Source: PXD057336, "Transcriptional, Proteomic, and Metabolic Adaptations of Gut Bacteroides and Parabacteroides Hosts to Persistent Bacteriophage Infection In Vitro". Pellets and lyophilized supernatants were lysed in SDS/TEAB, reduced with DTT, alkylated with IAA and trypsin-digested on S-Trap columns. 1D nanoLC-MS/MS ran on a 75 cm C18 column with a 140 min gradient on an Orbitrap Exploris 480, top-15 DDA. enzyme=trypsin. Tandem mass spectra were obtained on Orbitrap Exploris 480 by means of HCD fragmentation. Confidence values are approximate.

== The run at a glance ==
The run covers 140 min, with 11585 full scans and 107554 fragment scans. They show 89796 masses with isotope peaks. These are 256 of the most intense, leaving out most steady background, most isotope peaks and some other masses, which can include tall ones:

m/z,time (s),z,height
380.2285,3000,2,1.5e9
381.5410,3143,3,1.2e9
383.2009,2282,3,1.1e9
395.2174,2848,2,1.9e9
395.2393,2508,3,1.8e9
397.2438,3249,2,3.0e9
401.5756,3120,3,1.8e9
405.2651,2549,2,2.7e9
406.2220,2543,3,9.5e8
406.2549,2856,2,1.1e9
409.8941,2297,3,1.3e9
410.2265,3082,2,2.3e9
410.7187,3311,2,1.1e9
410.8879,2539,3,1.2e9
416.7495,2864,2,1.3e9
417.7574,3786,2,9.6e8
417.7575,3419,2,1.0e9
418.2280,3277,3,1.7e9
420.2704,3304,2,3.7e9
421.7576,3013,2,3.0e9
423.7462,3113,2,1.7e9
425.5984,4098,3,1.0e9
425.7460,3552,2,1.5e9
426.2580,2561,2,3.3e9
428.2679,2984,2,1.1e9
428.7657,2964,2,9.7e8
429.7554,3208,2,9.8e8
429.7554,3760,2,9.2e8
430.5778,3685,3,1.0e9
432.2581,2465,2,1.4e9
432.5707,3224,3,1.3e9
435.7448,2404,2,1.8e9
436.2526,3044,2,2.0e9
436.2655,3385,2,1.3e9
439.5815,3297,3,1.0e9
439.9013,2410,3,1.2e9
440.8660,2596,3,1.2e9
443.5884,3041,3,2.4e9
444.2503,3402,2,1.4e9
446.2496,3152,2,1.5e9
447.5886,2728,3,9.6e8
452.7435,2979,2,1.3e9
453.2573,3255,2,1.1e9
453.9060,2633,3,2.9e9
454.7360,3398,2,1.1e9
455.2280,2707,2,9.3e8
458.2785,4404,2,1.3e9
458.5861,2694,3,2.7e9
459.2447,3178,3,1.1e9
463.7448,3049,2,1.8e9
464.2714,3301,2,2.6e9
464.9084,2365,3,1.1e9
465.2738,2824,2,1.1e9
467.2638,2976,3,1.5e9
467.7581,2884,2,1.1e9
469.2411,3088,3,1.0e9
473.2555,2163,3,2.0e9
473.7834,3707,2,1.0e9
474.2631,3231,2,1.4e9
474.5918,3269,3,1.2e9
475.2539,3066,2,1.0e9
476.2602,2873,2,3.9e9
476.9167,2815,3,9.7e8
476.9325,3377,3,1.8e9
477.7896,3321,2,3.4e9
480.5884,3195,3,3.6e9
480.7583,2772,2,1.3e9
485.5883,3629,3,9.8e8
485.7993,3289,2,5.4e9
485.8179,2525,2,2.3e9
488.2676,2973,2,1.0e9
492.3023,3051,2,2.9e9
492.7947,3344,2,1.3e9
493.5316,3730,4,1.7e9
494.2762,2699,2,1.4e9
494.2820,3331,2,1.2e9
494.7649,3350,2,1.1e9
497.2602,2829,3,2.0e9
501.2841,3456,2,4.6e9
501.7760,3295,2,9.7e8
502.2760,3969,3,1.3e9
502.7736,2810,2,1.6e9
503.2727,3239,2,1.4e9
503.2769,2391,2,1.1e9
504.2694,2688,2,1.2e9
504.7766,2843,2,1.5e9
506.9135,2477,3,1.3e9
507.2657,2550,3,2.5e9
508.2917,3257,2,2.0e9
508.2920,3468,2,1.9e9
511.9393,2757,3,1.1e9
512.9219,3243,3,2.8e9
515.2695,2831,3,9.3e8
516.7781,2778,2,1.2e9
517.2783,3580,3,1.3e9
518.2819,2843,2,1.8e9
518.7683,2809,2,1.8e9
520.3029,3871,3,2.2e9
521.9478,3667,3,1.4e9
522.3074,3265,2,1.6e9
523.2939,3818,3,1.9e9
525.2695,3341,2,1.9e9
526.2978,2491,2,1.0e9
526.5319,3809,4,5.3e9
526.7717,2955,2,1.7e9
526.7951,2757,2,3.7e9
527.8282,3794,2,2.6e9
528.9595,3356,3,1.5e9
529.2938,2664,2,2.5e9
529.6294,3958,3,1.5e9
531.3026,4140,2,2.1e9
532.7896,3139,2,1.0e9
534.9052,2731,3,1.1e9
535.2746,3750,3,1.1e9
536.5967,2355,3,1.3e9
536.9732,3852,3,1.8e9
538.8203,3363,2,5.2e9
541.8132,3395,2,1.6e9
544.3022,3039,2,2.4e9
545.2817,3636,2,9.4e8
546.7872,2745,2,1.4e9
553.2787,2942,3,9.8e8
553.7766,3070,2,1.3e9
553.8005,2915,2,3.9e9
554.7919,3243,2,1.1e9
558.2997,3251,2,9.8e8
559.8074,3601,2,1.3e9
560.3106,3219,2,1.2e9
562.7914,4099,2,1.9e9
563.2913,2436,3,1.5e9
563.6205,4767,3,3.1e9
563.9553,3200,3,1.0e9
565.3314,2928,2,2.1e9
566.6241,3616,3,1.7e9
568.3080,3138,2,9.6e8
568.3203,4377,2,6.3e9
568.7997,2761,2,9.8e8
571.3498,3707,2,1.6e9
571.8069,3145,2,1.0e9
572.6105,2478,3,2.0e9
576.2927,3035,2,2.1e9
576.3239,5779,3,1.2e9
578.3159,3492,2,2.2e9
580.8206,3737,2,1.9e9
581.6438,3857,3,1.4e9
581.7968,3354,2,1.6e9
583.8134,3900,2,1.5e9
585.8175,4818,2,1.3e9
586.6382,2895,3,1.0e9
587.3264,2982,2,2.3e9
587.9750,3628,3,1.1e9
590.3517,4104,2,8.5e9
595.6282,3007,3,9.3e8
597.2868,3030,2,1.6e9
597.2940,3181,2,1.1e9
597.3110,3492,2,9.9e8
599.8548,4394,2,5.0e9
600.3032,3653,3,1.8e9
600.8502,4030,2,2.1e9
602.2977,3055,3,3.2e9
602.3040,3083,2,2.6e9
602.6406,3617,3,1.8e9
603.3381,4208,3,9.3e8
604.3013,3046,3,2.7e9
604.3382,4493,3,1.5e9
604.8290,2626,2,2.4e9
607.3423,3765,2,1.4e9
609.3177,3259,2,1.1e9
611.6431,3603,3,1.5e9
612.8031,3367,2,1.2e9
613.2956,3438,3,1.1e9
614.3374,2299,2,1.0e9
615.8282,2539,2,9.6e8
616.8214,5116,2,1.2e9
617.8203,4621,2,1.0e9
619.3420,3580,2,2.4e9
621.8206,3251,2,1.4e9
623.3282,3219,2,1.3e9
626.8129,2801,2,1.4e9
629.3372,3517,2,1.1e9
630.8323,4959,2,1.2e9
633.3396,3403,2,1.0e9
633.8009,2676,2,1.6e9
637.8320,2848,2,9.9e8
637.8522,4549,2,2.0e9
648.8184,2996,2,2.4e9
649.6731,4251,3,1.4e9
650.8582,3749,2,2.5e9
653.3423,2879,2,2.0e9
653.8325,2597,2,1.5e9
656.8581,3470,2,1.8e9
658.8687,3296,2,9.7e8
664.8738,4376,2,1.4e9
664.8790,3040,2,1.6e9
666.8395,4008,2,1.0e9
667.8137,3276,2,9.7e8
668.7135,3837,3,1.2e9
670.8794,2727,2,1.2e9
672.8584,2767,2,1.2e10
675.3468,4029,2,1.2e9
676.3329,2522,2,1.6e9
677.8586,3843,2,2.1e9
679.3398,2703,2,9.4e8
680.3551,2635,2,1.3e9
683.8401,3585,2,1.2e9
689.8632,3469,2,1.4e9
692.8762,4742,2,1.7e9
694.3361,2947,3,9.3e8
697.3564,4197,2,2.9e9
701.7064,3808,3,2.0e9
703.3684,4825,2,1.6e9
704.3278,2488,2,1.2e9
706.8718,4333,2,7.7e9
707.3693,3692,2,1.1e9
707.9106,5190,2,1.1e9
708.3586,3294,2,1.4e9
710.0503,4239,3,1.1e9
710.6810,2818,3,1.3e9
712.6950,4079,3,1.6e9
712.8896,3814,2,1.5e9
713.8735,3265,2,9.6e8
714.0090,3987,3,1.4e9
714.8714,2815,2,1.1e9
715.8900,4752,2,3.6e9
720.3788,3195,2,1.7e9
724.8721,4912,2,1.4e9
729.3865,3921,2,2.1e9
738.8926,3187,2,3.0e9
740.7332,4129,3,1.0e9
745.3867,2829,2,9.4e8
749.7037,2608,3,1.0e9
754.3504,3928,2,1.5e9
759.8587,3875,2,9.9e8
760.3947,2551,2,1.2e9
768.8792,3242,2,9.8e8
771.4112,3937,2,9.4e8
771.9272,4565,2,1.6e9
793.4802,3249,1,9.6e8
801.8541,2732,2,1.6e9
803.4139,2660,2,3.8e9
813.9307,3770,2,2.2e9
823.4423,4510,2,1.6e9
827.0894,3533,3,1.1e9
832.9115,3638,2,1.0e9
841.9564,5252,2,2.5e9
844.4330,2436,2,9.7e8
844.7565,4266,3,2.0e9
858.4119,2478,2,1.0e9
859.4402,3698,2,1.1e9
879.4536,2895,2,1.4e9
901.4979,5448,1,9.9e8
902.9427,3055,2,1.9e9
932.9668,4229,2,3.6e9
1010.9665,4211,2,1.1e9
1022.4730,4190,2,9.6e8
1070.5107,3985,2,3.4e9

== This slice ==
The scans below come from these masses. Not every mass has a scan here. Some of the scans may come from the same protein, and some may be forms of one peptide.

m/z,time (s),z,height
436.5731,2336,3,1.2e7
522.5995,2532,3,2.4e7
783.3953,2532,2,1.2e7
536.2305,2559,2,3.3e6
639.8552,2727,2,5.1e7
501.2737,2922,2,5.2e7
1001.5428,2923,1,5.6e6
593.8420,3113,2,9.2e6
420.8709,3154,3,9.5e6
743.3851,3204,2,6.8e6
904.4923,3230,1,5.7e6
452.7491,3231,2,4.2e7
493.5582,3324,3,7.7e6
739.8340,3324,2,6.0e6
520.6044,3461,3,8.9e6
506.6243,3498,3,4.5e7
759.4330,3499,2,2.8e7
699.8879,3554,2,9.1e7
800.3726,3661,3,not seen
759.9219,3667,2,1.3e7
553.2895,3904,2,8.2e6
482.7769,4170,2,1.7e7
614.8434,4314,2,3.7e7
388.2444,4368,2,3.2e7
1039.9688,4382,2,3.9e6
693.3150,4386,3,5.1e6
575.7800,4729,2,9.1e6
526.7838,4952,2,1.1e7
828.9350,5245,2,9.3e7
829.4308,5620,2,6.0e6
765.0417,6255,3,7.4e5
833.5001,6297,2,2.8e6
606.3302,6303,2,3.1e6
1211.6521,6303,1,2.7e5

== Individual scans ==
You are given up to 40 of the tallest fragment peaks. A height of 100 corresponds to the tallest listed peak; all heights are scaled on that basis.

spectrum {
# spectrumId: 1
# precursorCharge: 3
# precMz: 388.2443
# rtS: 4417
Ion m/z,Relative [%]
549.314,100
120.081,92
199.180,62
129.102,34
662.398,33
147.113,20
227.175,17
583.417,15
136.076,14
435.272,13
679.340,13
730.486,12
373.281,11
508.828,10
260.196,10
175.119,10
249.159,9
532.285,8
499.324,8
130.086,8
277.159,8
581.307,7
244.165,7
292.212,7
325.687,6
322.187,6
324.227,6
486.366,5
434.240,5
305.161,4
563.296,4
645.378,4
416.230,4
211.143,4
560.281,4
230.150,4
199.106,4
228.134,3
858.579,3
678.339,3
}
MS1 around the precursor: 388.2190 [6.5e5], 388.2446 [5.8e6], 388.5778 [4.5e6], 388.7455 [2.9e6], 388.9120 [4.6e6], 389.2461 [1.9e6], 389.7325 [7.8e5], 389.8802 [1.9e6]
First choice: KKSEVFALLK (confidence 0.50)
Annotated peaks: 147.113 -> y1, 260.196 -> y2, 373.281 -> y3, 129.102 -> b2²⁺, 130.086 -> y1-NH3, 228.134 -> b4-H2O²⁺, 120.081 -> immonium F
Likely co-fragmented peptide: FGTKFPLLIK [z=3] - 434.240 -> b4, 486.366 -> y4, 581.307 -> b5, 583.417 -> y5, 730.486 -> y6, 858.579 -> y7

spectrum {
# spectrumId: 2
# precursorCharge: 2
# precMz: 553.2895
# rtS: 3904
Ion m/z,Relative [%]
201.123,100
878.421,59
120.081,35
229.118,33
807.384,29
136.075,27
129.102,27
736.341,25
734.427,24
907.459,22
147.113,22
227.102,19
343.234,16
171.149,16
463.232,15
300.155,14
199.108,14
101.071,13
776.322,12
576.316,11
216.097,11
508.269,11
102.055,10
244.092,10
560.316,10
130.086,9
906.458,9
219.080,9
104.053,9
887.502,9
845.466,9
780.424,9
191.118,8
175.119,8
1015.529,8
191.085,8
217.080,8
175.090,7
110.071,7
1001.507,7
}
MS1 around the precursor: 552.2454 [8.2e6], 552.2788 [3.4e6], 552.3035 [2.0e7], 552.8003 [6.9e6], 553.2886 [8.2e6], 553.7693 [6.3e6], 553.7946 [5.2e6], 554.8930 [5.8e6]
First choice: NEQPVMFLK (confidence 0.70)
Annotated peaks: 147.113 -> y1, 734.427 -> y6, 244.092 -> b2, 129.102 -> y1-H2O, 130.086 -> y1-NH3, 845.466 -> y7-NH3, 216.097 -> a2, 101.071 -> immonium Q, 102.055 -> immonium E, 104.053 -> immonium M, 120.081 -> immonium F
Likely co-fragmented peptide: DIAAC(cam)LGQMK [z=2] - 229.118 -> b2, 300.155 -> b3, 463.232 -> y4, 576.316 -> y5, 807.384 -> y7, 878.421 -> y8

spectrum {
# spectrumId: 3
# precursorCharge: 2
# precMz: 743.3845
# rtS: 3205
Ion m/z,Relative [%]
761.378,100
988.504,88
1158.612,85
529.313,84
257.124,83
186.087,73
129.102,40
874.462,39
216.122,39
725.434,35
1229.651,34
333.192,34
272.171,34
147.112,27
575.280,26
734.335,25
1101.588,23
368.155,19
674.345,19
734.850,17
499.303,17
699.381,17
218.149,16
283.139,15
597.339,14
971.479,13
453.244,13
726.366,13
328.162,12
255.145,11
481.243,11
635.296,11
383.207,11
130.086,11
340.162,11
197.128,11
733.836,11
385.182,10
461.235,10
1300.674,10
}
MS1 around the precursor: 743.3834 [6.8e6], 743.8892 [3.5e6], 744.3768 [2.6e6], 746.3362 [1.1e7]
First choice: ANAAGLNISVNNEAK (confidence 0.99)
Annotated peaks: 147.112 -> y1, 218.149 -> y2, 461.235 -> y4, 575.280 -> y5, 674.345 -> y6, 761.378 -> y7, 874.462 -> y8, 988.504 -> y9, 1101.588 -> y10, 1158.612 -> y11, 1229.651 -> y12, 1300.674 -> y13, 186.087 -> b2, 257.124 -> b3, 328.162 -> b4, 385.182 -> b5, 129.102 -> y1-H2O, 130.086 -> y1-NH3, 971.479 -> y9-NH3, 368.155 -> b5-NH3, 481.243 -> b6-NH3

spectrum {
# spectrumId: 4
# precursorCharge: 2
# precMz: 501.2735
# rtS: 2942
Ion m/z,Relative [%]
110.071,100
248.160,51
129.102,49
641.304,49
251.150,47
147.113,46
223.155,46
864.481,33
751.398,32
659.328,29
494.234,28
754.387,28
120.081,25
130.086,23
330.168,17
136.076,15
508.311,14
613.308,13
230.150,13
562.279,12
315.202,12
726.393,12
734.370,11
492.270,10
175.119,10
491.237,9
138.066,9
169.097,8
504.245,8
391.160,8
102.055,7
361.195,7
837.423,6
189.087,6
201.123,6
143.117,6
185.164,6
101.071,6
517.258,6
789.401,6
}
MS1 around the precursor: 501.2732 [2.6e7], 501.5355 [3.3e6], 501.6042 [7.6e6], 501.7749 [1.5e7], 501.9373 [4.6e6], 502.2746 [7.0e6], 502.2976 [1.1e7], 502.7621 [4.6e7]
First choice: HLQDFITK (confidence 0.99)
Annotated peaks: 147.113 -> y1, 248.160 -> y2, 508.311 -> y4, 751.398 -> y6, 864.481 -> y7, 251.150 -> b2, 494.234 -> b4, 641.304 -> b5, 754.387 -> b6, 129.102 -> y1-H2O, 130.086 -> y1-NH3, 230.150 -> y2-H2O, 734.370 -> y6-NH3, 361.195 -> b3-H2O, 837.423 -> b7-H2O, 223.155 -> a2, 613.308 -> a5, 726.393 -> a6, 492.270 -> precursor-H2O²⁺, 391.160 -> internal-QDF, 504.245 -> internal-LQDF, 101.071 -> immonium Q, 110.071 -> immonium H, 120.081 -> immonium F

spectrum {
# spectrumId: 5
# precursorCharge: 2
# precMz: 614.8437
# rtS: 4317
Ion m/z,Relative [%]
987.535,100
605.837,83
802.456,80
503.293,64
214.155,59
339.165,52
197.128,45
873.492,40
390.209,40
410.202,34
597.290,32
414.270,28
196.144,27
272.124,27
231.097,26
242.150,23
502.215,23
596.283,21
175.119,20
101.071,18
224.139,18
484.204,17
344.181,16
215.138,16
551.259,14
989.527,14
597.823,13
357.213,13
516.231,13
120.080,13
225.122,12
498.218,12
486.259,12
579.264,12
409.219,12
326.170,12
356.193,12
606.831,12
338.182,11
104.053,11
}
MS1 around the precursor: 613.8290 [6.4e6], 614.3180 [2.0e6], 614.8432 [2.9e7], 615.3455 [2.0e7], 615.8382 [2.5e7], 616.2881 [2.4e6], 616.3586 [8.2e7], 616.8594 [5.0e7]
First choice: QLNAWIISQR (confidence 0.99)
Annotated peaks: 175.119 -> y1, 390.209 -> y3, 503.293 -> y4, 802.456 -> y6, 873.492 -> y7, 987.535 -> y8, 242.150 -> b2, 356.193 -> b3, 224.139 -> b2-H2O, 225.122 -> b2-NH3, 338.182 -> b3-H2O, 339.165 -> b3-NH3, 409.219 -> b4-H2O, 410.202 -> b4-NH3, 596.283 -> b5-NH3, 101.071 -> a1, 214.155 -> a2, 605.837 -> precursor-H2O²⁺

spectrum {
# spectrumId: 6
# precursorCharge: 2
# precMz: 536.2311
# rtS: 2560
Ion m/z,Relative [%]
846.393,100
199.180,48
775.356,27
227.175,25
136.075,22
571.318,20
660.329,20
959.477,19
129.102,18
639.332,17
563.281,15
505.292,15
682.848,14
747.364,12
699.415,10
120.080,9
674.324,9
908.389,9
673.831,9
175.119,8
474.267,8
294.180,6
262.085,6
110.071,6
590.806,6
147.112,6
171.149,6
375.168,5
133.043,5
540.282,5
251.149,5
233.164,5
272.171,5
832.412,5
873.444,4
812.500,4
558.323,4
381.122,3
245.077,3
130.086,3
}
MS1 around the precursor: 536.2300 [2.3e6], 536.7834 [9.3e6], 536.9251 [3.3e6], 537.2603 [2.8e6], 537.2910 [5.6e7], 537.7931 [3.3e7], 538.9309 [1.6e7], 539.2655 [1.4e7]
First choice: YGC(cam)QPGDFK (confidence 0.99)
Annotated peaks: 147.112 -> y1, 294.180 -> y2, 563.281 -> y5, 908.389 -> y8, 381.122 -> b3, 129.102 -> y1-H2O, 130.086 -> y1-NH3, 120.080 -> immonium F, 133.043 -> immonium C(cam), 136.075 -> immonium Y

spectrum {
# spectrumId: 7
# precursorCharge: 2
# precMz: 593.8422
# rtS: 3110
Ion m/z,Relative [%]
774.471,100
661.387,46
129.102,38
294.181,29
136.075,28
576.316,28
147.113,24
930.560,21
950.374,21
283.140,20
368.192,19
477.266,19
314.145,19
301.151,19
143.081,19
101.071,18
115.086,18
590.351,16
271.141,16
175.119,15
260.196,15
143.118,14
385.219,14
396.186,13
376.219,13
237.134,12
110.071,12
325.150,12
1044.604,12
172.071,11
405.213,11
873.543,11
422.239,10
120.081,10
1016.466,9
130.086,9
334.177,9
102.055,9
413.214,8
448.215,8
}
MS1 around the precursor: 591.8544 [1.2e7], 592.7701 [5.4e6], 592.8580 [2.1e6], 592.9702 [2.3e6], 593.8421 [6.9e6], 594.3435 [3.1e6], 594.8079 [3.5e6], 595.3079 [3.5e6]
First choice: AANGVIAITTQK (confidence 0.99)
Annotated peaks: 147.113 -> y1, 376.219 -> y3, 477.266 -> y4, 590.351 -> y5, 661.387 -> y6, 774.471 -> y7, 873.543 -> y8, 930.560 -> y9, 1044.604 -> y10, 143.081 -> b2, 314.145 -> b4, 413.214 -> b5, 129.102 -> y1-H2O, 130.086 -> y1-NH3, 396.186 -> b5-NH3, 115.086 -> a2, 385.219 -> a5, 172.071 -> internal-NG, 271.141 -> internal-NGV, 101.071 -> immonium Q

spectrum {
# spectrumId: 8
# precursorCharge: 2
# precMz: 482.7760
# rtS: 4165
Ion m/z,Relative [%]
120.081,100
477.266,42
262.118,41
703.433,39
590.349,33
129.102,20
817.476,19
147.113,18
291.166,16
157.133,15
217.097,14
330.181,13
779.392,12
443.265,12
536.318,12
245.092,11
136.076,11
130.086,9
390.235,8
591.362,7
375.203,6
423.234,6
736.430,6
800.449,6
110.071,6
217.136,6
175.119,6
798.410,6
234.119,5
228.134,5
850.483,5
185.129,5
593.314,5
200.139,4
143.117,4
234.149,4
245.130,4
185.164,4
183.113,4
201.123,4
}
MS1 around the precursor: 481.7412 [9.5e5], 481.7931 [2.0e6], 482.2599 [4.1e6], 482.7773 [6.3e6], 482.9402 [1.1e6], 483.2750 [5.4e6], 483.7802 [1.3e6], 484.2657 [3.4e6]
First choice: FNLLSVGSK (confidence 0.99)
Annotated peaks: 147.113 -> y1, 291.166 -> y3, 390.235 -> y4, 477.266 -> y5, 590.349 -> y6, 703.433 -> y7, 817.476 -> y8, 262.118 -> b2, 375.203 -> b3, 129.102 -> y1-H2O, 130.086 -> y1-NH3, 800.449 -> y8-NH3, 245.092 -> b2-NH3, 183.113 -> internal-LS-H2O, 200.139 -> internal-NL-CO, 201.123 -> internal-LS, 228.134 -> internal-NL, 120.081 -> immonium F

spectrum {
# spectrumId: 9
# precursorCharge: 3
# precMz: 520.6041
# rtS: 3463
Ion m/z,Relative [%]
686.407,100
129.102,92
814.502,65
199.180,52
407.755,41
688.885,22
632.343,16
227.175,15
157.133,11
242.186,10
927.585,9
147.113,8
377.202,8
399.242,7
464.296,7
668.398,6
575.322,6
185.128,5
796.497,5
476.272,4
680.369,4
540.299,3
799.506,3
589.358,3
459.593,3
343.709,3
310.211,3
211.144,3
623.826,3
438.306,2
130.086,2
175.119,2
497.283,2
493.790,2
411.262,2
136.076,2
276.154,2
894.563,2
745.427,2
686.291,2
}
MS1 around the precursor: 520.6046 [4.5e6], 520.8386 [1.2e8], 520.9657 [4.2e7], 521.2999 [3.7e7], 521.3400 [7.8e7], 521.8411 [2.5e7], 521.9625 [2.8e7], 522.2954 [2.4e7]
First choice: APGLYHNTAVVFDR (confidence 0.55); KGGNHGTYNSGRALK (confidence 0.15)
The evidence is split between these peptides.
Annotated peaks for the first candidate: 175.119 -> y1, 136.076 -> immonium Y

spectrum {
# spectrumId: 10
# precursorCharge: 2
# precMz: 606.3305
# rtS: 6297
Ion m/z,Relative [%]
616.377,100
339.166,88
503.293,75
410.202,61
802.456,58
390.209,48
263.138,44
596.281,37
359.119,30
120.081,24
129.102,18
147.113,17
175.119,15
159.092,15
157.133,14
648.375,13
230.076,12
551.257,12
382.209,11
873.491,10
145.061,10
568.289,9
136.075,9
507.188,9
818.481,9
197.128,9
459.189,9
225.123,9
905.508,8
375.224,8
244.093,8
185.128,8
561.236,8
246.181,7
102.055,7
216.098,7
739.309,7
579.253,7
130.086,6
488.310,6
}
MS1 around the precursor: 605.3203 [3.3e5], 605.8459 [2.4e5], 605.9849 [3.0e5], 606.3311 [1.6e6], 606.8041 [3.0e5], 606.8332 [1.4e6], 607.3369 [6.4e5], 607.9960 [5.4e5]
Relative to scan 5, this peptide measures about 17.03 Da lighter. Recurring here: that scan's y1, y3, y4, y6 and y7. Shifted by that mass: that scan's b2 to 225.123, b3 to 339.166.
First choice: (pyro)-QLNAWIISQR (confidence 0.99)
Annotated peaks: 175.119 -> y1, 390.209 -> y3, 503.293 -> y4, 616.377 -> y5, 802.456 -> y6, 873.491 -> y7, 225.123 -> b2, 339.166 -> b3, 410.202 -> b4, 596.281 -> b5, 579.253 -> b5-NH3, 197.128 -> a2, 382.209 -> a4, 568.289 -> a5, 216.098 -> internal-SQ, 159.092 -> immonium W

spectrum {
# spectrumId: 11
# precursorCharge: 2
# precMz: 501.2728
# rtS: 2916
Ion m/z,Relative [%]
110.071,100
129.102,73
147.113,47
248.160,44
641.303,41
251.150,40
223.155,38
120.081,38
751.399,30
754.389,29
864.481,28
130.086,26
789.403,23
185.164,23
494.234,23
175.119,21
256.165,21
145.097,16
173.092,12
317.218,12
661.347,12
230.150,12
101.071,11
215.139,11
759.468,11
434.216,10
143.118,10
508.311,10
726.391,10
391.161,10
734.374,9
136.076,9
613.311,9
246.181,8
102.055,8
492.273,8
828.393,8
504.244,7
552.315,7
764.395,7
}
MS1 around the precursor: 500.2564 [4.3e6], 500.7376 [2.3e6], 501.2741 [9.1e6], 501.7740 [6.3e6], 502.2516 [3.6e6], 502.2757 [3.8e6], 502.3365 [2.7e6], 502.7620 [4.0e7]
Same precursor as scan 4 and at about the same time. Recurring here: that scan's b4, b5, b6, y1, y2, y4, y6 and y7.
First choice: HLQDFITK (confidence 0.99)
Annotated peaks: 147.113 -> y1, 248.160 -> y2, 508.311 -> y4, 751.399 -> y6, 864.481 -> y7, 251.150 -> b2, 494.234 -> b4, 641.303 -> b5, 754.389 -> b6, 129.102 -> y1-H2O, 130.086 -> y1-NH3, 230.150 -> y2-H2O, 734.374 -> y6-NH3, 223.155 -> a2, 613.311 -> a5, 726.391 -> a6, 492.273 -> precursor-H2O²⁺, 215.139 -> internal-IT, 391.161 -> internal-QDF, 504.244 -> internal-LQDF, 101.071 -> immonium Q, 110.071 -> immonium H, 120.081 -> immonium F

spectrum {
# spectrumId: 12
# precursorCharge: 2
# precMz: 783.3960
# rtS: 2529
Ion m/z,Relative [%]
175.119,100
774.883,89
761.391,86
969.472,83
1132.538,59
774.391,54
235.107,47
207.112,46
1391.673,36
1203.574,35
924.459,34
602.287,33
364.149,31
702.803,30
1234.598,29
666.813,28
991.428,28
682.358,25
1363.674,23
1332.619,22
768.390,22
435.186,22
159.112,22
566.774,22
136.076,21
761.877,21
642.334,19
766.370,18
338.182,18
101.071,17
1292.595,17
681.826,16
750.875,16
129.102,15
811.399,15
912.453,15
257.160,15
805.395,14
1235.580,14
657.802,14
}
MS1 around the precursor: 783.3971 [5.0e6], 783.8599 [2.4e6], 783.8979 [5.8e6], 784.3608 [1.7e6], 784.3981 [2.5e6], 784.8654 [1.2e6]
First choice: SVQGNRYPMTSAVR (confidence 0.90)
Annotated peaks: 175.119 -> y1, 761.391 -> y7, 924.459 -> y8, 642.334 -> b6, 805.395 -> b7, 1292.595 -> b12, 1391.673 -> b13, 257.160 -> y2-NH3, 1234.598 -> y11-NH3, 681.826 -> y12-NH3²⁺, 602.287 -> b11-H2O²⁺, 159.112 -> a2, 1363.674 -> a13, 774.391 -> precursor-H2O²⁺, 774.883 -> precursor-NH3²⁺, 101.071 -> immonium Q, 136.076 -> immonium Y
Likely co-fragmented peptide: AYEAYGTEHIQER [z=2] - 235.107 -> b2, 364.149 -> b3, 435.186 -> b4, 682.358 -> y5, 811.399 -> y6, 912.453 -> y7, 969.472 -> y8, 1132.538 -> y9, 1203.574 -> y10, 1332.619 -> y11

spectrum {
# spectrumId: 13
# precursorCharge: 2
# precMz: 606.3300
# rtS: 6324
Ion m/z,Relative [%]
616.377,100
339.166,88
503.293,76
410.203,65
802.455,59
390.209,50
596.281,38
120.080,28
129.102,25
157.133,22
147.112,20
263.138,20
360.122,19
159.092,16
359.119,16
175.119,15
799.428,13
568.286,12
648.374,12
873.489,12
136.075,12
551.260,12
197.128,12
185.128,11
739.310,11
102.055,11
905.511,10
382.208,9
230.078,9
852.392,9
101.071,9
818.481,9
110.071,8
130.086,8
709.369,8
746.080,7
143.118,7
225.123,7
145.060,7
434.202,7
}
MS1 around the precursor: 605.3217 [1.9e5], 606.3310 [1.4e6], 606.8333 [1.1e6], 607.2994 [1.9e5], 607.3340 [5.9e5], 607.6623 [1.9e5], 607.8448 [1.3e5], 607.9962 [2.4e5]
Same precursor as scan 10 and at about the same time. The peaks in common include that scan's b4, b5, y1, y3, y4, y5, y6 and y7.
First choice: (pyro)-QLNAWIISQR (confidence 0.99)
Annotated peaks: 175.119 -> y1, 390.209 -> y3, 503.293 -> y4, 616.377 -> y5, 802.455 -> y6, 873.489 -> y7, 225.123 -> b2, 339.166 -> b3, 410.203 -> b4, 596.281 -> b5, 709.369 -> b6, 197.128 -> a2, 382.208 -> a4, 568.286 -> a5, 101.071 -> immonium Q, 159.092 -> immonium W

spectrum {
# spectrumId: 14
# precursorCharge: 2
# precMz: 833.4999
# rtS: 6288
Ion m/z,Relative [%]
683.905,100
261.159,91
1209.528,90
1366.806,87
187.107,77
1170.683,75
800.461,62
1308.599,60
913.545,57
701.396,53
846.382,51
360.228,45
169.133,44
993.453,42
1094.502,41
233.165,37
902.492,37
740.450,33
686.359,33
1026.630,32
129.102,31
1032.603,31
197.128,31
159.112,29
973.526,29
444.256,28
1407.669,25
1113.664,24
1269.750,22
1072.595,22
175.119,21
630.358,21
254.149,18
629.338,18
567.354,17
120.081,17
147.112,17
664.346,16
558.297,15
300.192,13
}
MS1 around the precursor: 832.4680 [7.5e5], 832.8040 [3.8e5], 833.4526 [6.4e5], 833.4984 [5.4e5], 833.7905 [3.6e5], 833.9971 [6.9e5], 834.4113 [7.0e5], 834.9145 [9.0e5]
First choice: SVLPVGSLLVANEVIR (confidence 0.99)
Annotated peaks: 175.119 -> y1, 630.358 -> y5, 701.396 -> y6, 800.461 -> y7, 913.545 -> y8, 1026.630 -> y9, 1113.664 -> y10, 1170.683 -> y11, 1269.750 -> y12, 1366.806 -> y13, 683.905 -> y13²⁺, 740.450 -> y14²⁺, 187.107 -> b2, 300.192 -> b3, 159.112 -> a2, 169.133 -> internal-PV-CO, 197.128 -> internal-PV, 254.149 -> internal-PVG
Likely co-fragmented peptide: LFVVDTFC(cam)GANPATR [z=2] - 261.159 -> b2, 360.228 -> b3, 444.256 -> y4, 558.297 -> y5, 629.338 -> y6, 686.359 -> y7, 993.453 -> y9, 1094.502 -> y10, 1209.528 -> y11, 1308.599 -> y12, 1407.669 -> y13

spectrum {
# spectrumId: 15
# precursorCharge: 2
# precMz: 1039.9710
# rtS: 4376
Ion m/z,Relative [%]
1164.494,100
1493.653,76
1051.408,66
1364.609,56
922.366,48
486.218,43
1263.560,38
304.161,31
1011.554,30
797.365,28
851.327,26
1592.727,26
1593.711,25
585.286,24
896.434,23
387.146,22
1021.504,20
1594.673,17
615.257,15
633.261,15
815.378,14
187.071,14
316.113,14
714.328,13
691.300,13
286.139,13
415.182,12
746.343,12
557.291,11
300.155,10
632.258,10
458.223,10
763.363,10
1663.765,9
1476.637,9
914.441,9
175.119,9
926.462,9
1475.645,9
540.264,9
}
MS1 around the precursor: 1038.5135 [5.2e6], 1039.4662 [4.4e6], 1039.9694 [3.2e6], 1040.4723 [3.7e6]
First choice: VGEEAVETVIEAC(cam)NGTDER picked at isotope +1 (confidence 0.99)
Annotated peaks: 175.119 -> y1, 304.161 -> y2, 691.300 -> y6, 851.327 -> y7, 922.366 -> y8, 1051.408 -> y9, 1164.494 -> y10, 1263.560 -> y11, 1364.609 -> y12, 1493.653 -> y13, 1592.727 -> y14, 1663.765 -> y15, 286.139 -> b3, 415.182 -> b4, 486.218 -> b5, 585.286 -> b6, 714.328 -> b7, 815.378 -> b8, 914.441 -> b9, 1475.645 -> y13-H2O, 1476.637 -> y13-NH3, 797.365 -> b8-H2O, 896.434 -> b9-H2O, 458.223 -> a5, 557.291 -> a6, 187.071 -> internal-GE, 300.155 -> internal-EAV, 316.113 -> internal-GEE

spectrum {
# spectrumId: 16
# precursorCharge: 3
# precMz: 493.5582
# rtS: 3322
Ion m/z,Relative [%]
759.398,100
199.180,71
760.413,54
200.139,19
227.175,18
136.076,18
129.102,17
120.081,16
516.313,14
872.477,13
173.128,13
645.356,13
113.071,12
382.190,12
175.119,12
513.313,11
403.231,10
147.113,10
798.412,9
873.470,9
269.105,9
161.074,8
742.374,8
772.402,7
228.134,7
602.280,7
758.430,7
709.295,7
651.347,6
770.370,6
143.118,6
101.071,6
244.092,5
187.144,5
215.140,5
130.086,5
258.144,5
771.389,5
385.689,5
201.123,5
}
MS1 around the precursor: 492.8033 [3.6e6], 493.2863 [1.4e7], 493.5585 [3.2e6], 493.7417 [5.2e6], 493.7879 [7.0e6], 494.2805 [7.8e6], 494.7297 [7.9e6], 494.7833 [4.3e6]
First choice: MHIPDDPAYYEK (confidence 0.90)
Annotated peaks: 147.113 -> y1, 602.280 -> y4, 770.370 -> y6, 385.689 -> y6²⁺, 269.105 -> b2, 382.190 -> b3, 709.295 -> b6, 129.102 -> y1-H2O, 130.086 -> y1-NH3, 258.144 -> y2-H2O, 136.076 -> immonium Y
Likely co-fragmented peptide: LINEIVER [z=2] - 175.119 -> y1, 227.175 -> b2, 403.231 -> y3, 516.313 -> y4, 645.356 -> y5, 759.398 -> y6, 872.477 -> y7

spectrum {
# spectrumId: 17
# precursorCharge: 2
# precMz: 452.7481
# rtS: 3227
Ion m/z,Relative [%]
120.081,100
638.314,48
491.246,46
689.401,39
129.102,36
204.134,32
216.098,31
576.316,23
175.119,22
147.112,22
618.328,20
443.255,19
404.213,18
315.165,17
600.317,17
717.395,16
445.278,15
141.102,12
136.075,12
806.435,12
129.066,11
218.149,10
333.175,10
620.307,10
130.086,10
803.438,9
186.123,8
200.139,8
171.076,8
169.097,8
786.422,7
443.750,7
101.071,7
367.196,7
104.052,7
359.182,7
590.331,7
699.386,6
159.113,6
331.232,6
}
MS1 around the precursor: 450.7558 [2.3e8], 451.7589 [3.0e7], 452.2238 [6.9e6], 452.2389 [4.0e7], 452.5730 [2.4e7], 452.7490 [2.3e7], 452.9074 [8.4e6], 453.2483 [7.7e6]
First choice: TNLMNLAK (confidence 0.99)
Annotated peaks: 147.112 -> y1, 218.149 -> y2, 331.232 -> y3, 445.278 -> y4, 576.316 -> y5, 689.401 -> y6, 803.438 -> y7, 216.098 -> b2, 129.102 -> y1-H2O, 130.086 -> y1-NH3, 200.139 -> y2-H2O, 786.422 -> y7-NH3, 104.052 -> immonium M
Likely co-fragmented peptide: KIGMTSVFSAEGK [z=3] - 204.134 -> y2, 333.175 -> y3, 404.213 -> y4, 491.246 -> y5, 618.328 -> b6, 638.314 -> y6, 717.395 -> b7

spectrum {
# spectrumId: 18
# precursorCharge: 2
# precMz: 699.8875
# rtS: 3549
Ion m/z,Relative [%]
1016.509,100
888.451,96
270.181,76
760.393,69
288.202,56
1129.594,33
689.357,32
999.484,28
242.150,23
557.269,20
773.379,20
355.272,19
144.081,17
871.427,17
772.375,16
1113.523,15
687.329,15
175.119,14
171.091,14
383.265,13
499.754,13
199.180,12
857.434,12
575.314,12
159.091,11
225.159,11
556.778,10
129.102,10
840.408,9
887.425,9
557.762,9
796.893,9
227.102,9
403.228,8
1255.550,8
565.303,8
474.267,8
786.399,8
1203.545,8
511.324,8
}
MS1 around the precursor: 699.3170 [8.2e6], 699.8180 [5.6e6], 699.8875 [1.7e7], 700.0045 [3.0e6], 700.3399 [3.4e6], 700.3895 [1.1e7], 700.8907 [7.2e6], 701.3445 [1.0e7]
First choice: VGIIQQANTADLR (confidence 0.99)
Annotated peaks: 175.119 -> y1, 288.202 -> y2, 403.228 -> y3, 474.267 -> y4, 575.314 -> y5, 689.357 -> y6, 760.393 -> y7, 888.451 -> y8, 1016.509 -> y9, 1129.594 -> y10, 565.303 -> y10²⁺, 270.181 -> b3, 383.265 -> b4, 511.324 -> b5, 871.427 -> y8-NH3, 999.484 -> y9-NH3, 499.754 -> y9-H2O²⁺, 129.102 -> a2, 355.272 -> a4, 242.150 -> internal-IQ

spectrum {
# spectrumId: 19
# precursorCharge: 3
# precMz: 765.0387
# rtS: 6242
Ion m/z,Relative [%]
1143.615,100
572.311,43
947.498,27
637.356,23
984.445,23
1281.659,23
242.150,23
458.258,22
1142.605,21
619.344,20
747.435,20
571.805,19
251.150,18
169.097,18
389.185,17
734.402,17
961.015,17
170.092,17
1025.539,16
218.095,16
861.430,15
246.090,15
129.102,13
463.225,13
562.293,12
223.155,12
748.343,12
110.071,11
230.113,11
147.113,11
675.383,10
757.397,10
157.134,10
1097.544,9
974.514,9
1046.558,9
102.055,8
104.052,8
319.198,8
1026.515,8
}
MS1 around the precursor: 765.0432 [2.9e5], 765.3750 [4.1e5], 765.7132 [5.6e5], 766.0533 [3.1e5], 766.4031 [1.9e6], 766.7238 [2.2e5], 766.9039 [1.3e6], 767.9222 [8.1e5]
First choice: MDFDKMNGLVPAIIQDADTAK (confidence 0.90)
Annotated peaks: 147.113 -> y1, 319.198 -> y3, 748.343 -> y7, 861.430 -> y8, 974.514 -> y9, 1142.605 -> y11, 571.805 -> y11²⁺, 129.102 -> y1-H2O, 104.052 -> immonium M

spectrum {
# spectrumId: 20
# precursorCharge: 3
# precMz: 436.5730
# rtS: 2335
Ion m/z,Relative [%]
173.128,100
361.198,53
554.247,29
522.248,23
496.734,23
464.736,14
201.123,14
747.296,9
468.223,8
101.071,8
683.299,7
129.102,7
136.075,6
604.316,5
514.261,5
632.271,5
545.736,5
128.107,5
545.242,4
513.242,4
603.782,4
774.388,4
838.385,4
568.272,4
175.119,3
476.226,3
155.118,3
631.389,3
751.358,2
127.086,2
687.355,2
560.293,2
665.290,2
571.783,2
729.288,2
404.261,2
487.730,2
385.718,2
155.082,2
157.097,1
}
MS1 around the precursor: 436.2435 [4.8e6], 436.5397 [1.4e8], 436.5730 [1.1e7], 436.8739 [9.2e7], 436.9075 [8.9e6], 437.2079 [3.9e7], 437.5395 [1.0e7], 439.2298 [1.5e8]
First choice: RIDEYGGLTKR (confidence 0.90)
Annotated peaks: 175.119 -> y1, 404.261 -> y3, 631.389 -> y6, 514.261 -> b4, 127.086 -> b2-NH3²⁺, 136.075 -> immonium Y

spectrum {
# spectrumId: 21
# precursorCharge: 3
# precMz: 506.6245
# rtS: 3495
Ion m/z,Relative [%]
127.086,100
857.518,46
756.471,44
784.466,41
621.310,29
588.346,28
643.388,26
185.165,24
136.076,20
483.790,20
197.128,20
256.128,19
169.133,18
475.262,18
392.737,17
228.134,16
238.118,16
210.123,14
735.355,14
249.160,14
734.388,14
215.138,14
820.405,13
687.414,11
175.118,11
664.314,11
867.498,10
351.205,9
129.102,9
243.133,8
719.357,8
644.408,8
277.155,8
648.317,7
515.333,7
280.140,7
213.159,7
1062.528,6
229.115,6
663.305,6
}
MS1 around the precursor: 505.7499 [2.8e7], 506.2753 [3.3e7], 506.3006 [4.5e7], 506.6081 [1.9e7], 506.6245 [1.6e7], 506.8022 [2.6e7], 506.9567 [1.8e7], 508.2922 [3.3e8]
First choice: AHAVANGLPVISVNR (confidence 0.99)
Annotated peaks: 175.118 -> y1, 475.262 -> y4, 588.346 -> y5, 687.414 -> y6, 784.466 -> y7, 392.737 -> y7²⁺, 280.140 -> b3, 621.310 -> b7, 734.388 -> b8
Likely co-fragmented peptide: IVELELTADEKEK [z=3] - 213.159 -> b2, 648.317 -> y5, 719.357 -> y6, 820.405 -> y7, 1062.528 -> y9

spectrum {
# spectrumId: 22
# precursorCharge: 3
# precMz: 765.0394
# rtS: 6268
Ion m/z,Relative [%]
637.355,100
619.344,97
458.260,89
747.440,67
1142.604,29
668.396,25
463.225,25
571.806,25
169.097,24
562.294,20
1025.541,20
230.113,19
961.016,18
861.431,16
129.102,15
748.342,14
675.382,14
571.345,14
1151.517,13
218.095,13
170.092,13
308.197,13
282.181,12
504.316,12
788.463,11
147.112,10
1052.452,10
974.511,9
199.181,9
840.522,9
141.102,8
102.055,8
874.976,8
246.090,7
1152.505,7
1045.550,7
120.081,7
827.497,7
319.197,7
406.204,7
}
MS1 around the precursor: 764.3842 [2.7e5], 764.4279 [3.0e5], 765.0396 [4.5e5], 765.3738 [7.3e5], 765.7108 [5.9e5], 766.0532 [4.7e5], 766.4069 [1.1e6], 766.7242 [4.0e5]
Same precursor as scan 19 and at about the same time. Shared peaks include scan 19's y1, y3, y7, y8, y9, y11 and y11²⁺.
First choice: MDFDKMNGLVPAIIQDADTAK (confidence 0.90)
Annotated peaks: 147.112 -> y1, 319.197 -> y3, 748.342 -> y7, 861.431 -> y8, 974.511 -> y9, 1045.550 -> y10, 1142.604 -> y11, 571.806 -> y11²⁺, 1052.452 -> b9, 1151.517 -> b10, 129.102 -> y1-H2O, 120.081 -> immonium F

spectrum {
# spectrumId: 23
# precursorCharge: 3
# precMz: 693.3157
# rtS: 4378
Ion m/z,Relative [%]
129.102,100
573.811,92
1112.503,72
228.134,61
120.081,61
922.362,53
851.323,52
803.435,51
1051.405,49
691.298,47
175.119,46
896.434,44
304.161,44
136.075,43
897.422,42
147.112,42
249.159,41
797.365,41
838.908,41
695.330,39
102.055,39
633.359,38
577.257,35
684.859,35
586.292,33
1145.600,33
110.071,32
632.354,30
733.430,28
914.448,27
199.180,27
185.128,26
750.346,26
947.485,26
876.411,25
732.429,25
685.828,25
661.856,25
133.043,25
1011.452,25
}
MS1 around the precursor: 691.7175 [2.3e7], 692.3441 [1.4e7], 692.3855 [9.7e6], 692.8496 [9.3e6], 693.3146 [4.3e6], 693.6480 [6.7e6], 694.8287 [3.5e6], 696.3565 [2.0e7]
First choice: VGEEAVETVIEAC(cam)NGTDER (confidence 0.90)
Annotated peaks: 175.119 -> y1, 304.161 -> y2, 577.257 -> y5, 691.298 -> y6, 851.323 -> y7, 922.362 -> y8, 1051.405 -> y9, 914.448 -> b9, 797.365 -> b8-H2O, 896.434 -> b9-H2O, 129.102 -> a2, 102.055 -> immonium E, 133.043 -> immonium C(cam)

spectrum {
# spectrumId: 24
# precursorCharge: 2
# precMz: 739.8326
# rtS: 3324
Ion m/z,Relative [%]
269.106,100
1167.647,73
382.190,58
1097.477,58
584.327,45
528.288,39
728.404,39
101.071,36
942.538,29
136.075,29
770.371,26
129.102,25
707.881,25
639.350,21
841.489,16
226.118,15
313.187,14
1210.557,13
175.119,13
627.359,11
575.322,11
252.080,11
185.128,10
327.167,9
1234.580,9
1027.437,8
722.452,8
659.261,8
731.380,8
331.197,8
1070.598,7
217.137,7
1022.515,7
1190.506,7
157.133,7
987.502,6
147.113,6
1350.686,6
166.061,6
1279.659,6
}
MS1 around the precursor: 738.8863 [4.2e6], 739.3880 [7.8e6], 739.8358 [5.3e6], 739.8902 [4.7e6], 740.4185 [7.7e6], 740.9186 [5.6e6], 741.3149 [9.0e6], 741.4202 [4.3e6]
The same neutral mass as scan 16, in a different charge state and at about the same time. Recurring here: that scan's b2, b3, y1 and y6.
First choice: MHIPDDPAYYEK (confidence 0.90)
Annotated peaks: 147.113 -> y1, 770.371 -> y6, 1097.477 -> y9, 1210.557 -> y10, 269.106 -> b2, 382.190 -> b3, 129.102 -> y1-H2O, 136.075 -> immonium Y
Likely co-fragmented peptide: LAQPQTITVPAGQR [z=2] - 175.119 -> y1, 185.128 -> b2, 313.187 -> b3, 528.288 -> y5, 627.359 -> y6, 639.350 -> b6, 728.404 -> y7, 841.489 -> y8, 942.538 -> y9, 1070.598 -> y10, 1167.647 -> y11

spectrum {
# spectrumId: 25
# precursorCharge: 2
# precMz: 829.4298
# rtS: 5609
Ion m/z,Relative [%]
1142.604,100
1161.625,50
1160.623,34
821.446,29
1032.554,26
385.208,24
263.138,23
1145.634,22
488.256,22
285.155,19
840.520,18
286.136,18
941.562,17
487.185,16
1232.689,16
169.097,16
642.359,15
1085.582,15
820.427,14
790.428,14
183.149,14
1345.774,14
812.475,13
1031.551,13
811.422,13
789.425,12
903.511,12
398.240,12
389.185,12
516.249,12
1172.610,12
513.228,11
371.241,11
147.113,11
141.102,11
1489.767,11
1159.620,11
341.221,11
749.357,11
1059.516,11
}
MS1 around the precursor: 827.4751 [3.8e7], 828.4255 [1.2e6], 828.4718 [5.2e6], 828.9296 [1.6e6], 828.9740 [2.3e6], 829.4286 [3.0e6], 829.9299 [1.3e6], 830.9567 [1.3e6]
First choice: PATNEIELFGVDVPR picked at isotope +1 (confidence 0.90)
Annotated peaks: 371.241 -> y3, 642.359 -> y6, 789.425 -> y7, 1031.551 -> y9, 169.097 -> b2, 513.228 -> b5, 141.102 -> a2, 820.427 -> precursor-NH3²⁺, 790.428 -> y7 isotope, 1032.554 -> y9 isotope

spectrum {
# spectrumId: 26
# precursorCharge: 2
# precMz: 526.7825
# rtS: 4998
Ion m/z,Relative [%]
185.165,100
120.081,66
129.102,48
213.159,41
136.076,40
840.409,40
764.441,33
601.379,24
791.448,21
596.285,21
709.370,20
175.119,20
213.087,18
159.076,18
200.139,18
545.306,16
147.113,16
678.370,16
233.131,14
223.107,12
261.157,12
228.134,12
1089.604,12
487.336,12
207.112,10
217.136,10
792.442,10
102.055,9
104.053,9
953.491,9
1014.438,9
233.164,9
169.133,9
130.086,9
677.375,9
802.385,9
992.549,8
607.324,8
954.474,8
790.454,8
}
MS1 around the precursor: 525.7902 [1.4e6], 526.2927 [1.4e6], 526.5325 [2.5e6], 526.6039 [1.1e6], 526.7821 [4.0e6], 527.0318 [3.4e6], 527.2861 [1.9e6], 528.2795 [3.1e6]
First choice: VLMLGFMNK (confidence 0.99)
Annotated peaks: 147.113 -> y1, 261.157 -> y2, 596.285 -> y5, 709.370 -> y6, 840.409 -> y7, 953.491 -> y8, 213.159 -> b2, 129.102 -> y1-H2O, 130.086 -> y1-NH3, 185.165 -> a2, 104.053 -> immonium M, 120.081 -> immonium F
Likely co-fragmented peptide: VINLDKDSEPDIYNAIKR [z=4] - 175.119 -> y1, 487.336 -> y4, 601.379 -> y5, 764.441 -> y6, 992.549 -> y8, 1089.604 -> y9

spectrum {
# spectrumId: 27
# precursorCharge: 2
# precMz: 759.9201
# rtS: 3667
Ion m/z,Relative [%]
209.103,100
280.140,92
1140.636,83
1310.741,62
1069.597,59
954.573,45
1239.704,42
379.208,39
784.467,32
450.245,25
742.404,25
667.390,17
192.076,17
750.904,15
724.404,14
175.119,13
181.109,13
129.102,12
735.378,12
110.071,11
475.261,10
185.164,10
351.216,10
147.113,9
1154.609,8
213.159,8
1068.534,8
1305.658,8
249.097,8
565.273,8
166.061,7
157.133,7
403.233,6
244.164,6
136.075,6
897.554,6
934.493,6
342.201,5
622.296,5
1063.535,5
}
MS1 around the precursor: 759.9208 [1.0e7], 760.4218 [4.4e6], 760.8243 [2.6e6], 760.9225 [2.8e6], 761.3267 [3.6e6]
Compared with scan 21, this peptide measures about 0.97 Da heavier. Shared peaks include scan 21's b3, y1, y4 and y7. Moved by the same mass: that scan's b7 to 622.296, b8 to 735.378.
First choice: AHAVAN(deam)GLPVISVNR (confidence 0.99)
Annotated peaks: 175.119 -> y1, 475.261 -> y4, 784.467 -> y7, 897.554 -> y8, 954.573 -> y9, 1069.597 -> y10, 1140.636 -> y11, 1239.704 -> y12, 1310.741 -> y13, 724.404 -> y14²⁺, 209.103 -> b2, 280.140 -> b3, 379.208 -> b4, 450.245 -> b5, 565.273 -> b6, 622.296 -> b7, 735.378 -> b8, 181.109 -> a2, 351.216 -> a4, 185.164 -> internal-VI-CO, 213.159 -> internal-VI, 110.071 -> immonium H

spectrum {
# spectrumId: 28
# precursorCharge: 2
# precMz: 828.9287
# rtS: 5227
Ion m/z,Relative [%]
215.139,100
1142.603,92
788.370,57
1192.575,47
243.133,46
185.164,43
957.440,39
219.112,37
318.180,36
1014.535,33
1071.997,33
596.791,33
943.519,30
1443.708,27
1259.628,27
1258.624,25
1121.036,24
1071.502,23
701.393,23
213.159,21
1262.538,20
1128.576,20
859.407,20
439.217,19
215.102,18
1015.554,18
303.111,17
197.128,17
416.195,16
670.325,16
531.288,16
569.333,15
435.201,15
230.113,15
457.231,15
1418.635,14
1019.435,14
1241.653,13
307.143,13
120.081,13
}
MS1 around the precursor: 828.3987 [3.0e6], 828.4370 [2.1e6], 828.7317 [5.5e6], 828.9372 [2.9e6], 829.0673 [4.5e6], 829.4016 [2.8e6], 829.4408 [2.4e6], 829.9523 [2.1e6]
First choice: MNGLVPAIIQDADTAK (confidence 0.40); VIGQDEAIEAVADAVR picked at isotope +1 (confidence 0.20)
The evidence is split between these peptides.
Annotated peaks for the first candidate: 1142.603 -> y11, 1241.653 -> y12, 303.111 -> b3, 416.195 -> b4
Likely co-fragmented peptide: EIVDISGLTHGVGWC(cam)APQQGAC(cam)K [z=3] - 243.133 -> b2, 307.143 -> y2, 435.201 -> y4, 457.231 -> b4, 788.370 -> y7, 859.407 -> y8, 1019.435 -> y9, 1262.538 -> y11, 1418.635 -> y13

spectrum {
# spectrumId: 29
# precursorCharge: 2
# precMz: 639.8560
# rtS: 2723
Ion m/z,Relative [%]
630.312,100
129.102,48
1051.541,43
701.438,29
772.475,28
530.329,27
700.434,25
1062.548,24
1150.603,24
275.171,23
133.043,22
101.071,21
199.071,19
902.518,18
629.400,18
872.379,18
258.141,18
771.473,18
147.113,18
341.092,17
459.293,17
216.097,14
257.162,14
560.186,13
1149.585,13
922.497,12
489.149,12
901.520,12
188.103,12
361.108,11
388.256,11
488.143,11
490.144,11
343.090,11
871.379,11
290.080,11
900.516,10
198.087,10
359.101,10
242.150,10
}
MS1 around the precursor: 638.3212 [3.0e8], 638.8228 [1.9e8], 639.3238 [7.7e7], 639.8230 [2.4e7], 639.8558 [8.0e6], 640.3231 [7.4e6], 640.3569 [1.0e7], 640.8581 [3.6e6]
First choice: KVEEQTLIYR (confidence 0.90)
Annotated peaks: 922.497 -> y7, 1051.541 -> y8, 1150.603 -> y9, 101.071 -> immonium Q
Likely co-fragmented peptide: QSC(cam)EAAVAAIQK [z=2] - 147.113 -> y1, 216.097 -> b2, 275.171 -> y2, 388.256 -> y3, 459.293 -> y4, 530.329 -> y5, 629.400 -> y6, 700.434 -> y7, 771.473 -> y8, 900.516 -> y9

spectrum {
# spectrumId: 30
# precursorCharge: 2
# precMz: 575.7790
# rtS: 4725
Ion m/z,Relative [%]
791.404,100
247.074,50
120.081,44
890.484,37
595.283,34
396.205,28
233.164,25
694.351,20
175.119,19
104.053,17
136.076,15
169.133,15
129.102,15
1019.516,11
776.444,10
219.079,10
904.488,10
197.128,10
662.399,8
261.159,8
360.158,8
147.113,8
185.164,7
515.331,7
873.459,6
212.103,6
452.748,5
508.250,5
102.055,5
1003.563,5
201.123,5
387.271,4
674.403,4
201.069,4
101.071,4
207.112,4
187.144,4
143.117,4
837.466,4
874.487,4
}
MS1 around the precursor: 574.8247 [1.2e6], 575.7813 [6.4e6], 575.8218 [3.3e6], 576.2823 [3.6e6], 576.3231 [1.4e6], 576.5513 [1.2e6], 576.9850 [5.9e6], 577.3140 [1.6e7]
First choice: MDLPVSFADR (confidence 0.99)
Annotated peaks: 175.119 -> y1, 508.250 -> y4, 595.283 -> y5, 694.351 -> y6, 791.404 -> y7, 396.205 -> y7²⁺, 904.488 -> y8, 452.748 -> y8²⁺, 1019.516 -> y9, 247.074 -> b2, 360.158 -> b3, 219.079 -> a2, 169.133 -> internal-PV-CO, 197.128 -> internal-PV, 104.053 -> immonium M, 120.081 -> immonium F
Likely co-fragmented peptide: FLNNFQLVR [z=2] - 261.159 -> b2, 387.271 -> y3, 515.331 -> y4, 662.399 -> y5, 776.444 -> y6, 890.484 -> y7, 1003.563 -> y8

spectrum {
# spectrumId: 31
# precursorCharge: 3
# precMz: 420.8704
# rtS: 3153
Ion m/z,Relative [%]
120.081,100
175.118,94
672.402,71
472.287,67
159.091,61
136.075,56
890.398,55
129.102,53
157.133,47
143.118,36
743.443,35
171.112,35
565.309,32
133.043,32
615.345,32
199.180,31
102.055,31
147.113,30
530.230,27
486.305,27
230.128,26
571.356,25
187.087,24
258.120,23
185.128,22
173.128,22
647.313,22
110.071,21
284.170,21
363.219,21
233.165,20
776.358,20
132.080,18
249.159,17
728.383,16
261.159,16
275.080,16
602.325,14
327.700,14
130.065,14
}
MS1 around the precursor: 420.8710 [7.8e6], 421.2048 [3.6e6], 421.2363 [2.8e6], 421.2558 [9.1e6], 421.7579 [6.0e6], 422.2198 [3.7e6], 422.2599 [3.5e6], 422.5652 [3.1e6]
First choice: LAWNESFEHK (confidence 0.99)
Annotated peaks: 147.113 -> y1, 284.170 -> y2, 647.313 -> y5, 776.358 -> y6, 890.398 -> y7, 185.128 -> b2, 129.102 -> y1-H2O, 530.230 -> y8-NH3²⁺, 157.133 -> a2, 102.055 -> immonium E, 110.071 -> immonium H, 120.081 -> immonium F, 159.091 -> immonium W

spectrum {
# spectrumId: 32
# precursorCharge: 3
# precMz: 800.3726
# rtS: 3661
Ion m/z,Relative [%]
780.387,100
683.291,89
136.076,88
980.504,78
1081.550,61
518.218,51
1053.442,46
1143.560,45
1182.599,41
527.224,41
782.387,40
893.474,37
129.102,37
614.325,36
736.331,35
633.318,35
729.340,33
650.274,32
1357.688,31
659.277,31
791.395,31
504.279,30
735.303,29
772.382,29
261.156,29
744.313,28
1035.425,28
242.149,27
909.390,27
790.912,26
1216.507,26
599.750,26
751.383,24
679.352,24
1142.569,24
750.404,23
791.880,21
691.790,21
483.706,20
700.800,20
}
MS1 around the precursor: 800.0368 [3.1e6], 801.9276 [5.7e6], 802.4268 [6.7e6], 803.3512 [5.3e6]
First choice: RHEEMPEGSYTTSLFESGVNK picked at isotope +1 (confidence 0.99)
Annotated peaks: 261.156 -> y2, 504.279 -> y5, 633.318 -> y6, 780.387 -> y7, 893.474 -> y8, 980.504 -> y9, 1081.550 -> y10, 1182.599 -> y11, 683.291 -> b5, 909.390 -> b7, 483.706 -> b8²⁺, 1053.442 -> b9, 527.224 -> b9²⁺, 1216.507 -> b10, 659.277 -> b11²⁺, 129.102 -> y1-H2O, 1035.425 -> b9-H2O, 518.218 -> b9-H2O²⁺, 599.750 -> b10-H2O²⁺, 650.274 -> b11-H2O²⁺, 700.800 -> b12-H2O²⁺, 744.313 -> b13-H2O²⁺, 136.076 -> immonium Y

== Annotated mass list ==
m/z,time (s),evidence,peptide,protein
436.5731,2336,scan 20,RIDEYGGLTKR,Acyltransferase (A0AB37MGE4)
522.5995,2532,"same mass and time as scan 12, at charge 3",SVQGNRYPMTSAVR,DUF3108 domain-containing protein (A0AB37M9Q9)
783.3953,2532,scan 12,SVQGNRYPMTSAVR,DUF3108 domain-containing protein (A0AB37M9Q9)
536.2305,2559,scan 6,YGC(cam)QPGDFK,TonB-dependent Receptor Plug Domain protein (A0A6N2ST45)
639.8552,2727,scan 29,KVEEQTLIYR,DUF3108 domain-containing protein (A0AB37M9Q9)
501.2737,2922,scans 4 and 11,HLQDFITK,hisI
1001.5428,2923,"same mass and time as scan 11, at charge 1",HLQDFITK,hisI
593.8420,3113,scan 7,AANGVIAITTQK,TonB-dependent Receptor Plug Domain protein (A0A6N2ST45)
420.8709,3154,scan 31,LAWNESFEHK,TonB-dependent Receptor Plug Domain protein (A0A6N2ST45)
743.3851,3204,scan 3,ANAAGLNISVNNEAK,TonB-dependent Receptor Plug Domain protein (A0A6N2ST45)
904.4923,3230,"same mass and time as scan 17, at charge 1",TNLMNLAK,Acyltransferase (A0AB37MGE4)
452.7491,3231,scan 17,TNLMNLAK,Acyltransferase (A0AB37MGE4)
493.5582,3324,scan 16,MHIPDDPAYYEK,Acyltransferase (A0AB37MGE4)
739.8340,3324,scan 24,MHIPDDPAYYEK,Acyltransferase (A0AB37MGE4)
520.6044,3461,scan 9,APGLYHNTAVVFDR (uncertain),"Acyltransferase (A0AB37MGE4), if the peptide is right"
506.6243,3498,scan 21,AHAVANGLPVISVNR,Acyltransferase (A0AB37MGE4)
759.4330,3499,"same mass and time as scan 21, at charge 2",AHAVANGLPVISVNR,Acyltransferase (A0AB37MGE4)
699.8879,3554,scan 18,VGIIQQANTADLR,Acyltransferase (A0AB37MGE4)
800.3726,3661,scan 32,RHEEMPEGSYTTSLFESGVNK picked at isotope +1,hisI
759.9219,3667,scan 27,AHAVAN(deam)GLPVISVNR,Acyltransferase (A0AB37MGE4)
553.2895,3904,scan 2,NEQPVMFLK (uncertain),"hisI, if the peptide is right"
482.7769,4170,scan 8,FNLLSVGSK,DUF3108 domain-containing protein (A0AB37M9Q9)
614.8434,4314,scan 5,QLNAWIISQR,Acyltransferase (A0AB37MGE4)
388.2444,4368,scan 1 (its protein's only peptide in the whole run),KKSEVFALLK (only a guess),"DUF4906 domain-containing protein (A0A7J5QTH9), if the peptide is right (rests on one peptide)"
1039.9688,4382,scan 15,VGEEAVETVIEAC(cam)NGTDER picked at isotope +1,hisI
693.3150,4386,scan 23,VGEEAVETVIEAC(cam)NGTDER,hisI
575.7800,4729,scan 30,MDLPVSFADR,rsmF
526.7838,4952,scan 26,VLMLGFMNK,hisI
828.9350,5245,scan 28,MNGLVPAIIQDADTAK (only a guess),"hisI, if the peptide is right"
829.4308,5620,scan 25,PATNEIELFGVDVPR picked at isotope +1,CoA-binding protein (A0AAQ0LK12)
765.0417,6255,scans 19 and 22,MDFDKMNGLVPAIIQDADTAK,hisI
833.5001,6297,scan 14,SVLPVGSLLVANEVIR,rsmF
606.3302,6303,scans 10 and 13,(pyro)-QLNAWIISQR,Acyltransferase (A0AB37MGE4)
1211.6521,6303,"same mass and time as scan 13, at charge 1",(pyro)-QLNAWIISQR,Acyltransferase (A0AB37MGE4)

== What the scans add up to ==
- Scans 3, 6, 7 and 31: 4 peptides of TonB-dependent Receptor Plug Domain protein (BILFYP9_01238, A0A6N2ST45, Bacteroides intestinalis). These scans cover residues 181-195, 254-265, 533-542 and 901-909 of its 1075 residues.
- Scans 4, 11, 15, 19, 22, 23, 26 and 32: 5 peptides of Histidine biosynthesis bifunctional protein HisIE (hisI, A0A3E4I5C7, Bacteroides intestinalis). These scans cover residues 1-30, 109-137 and 142-160 of its 201 residues. Scans 2 and 28 may belong here too.
- Scans 5, 10, 13, 16, 17, 18, 20, 21, 24 and 27: 6 peptides of Acyltransferase (DWZ32_00645, A0AB37MGE4, Bacteroides intestinalis). These scans cover residues 6-26, 117-128, 193-217 and 281-291 of its 294 residues. Scan 9 may belong here too.
- Scans 8, 12 and 29: 3 peptides of DUF3108 domain-containing protein (DWZ32_09490, A0AB37M9Q9, Bacteroides intestinalis). These scans cover residues 90-98, 206-215 and 277-290 of its 292 residues.
- Scans 14 and 30: 2 peptides of Ribosomal RNA small subunit methyltransferase F (rsmF, A0A6N2R718, Bacteroides intestinalis). These scans cover residues 1-10 and 124-139 of its 481 residues.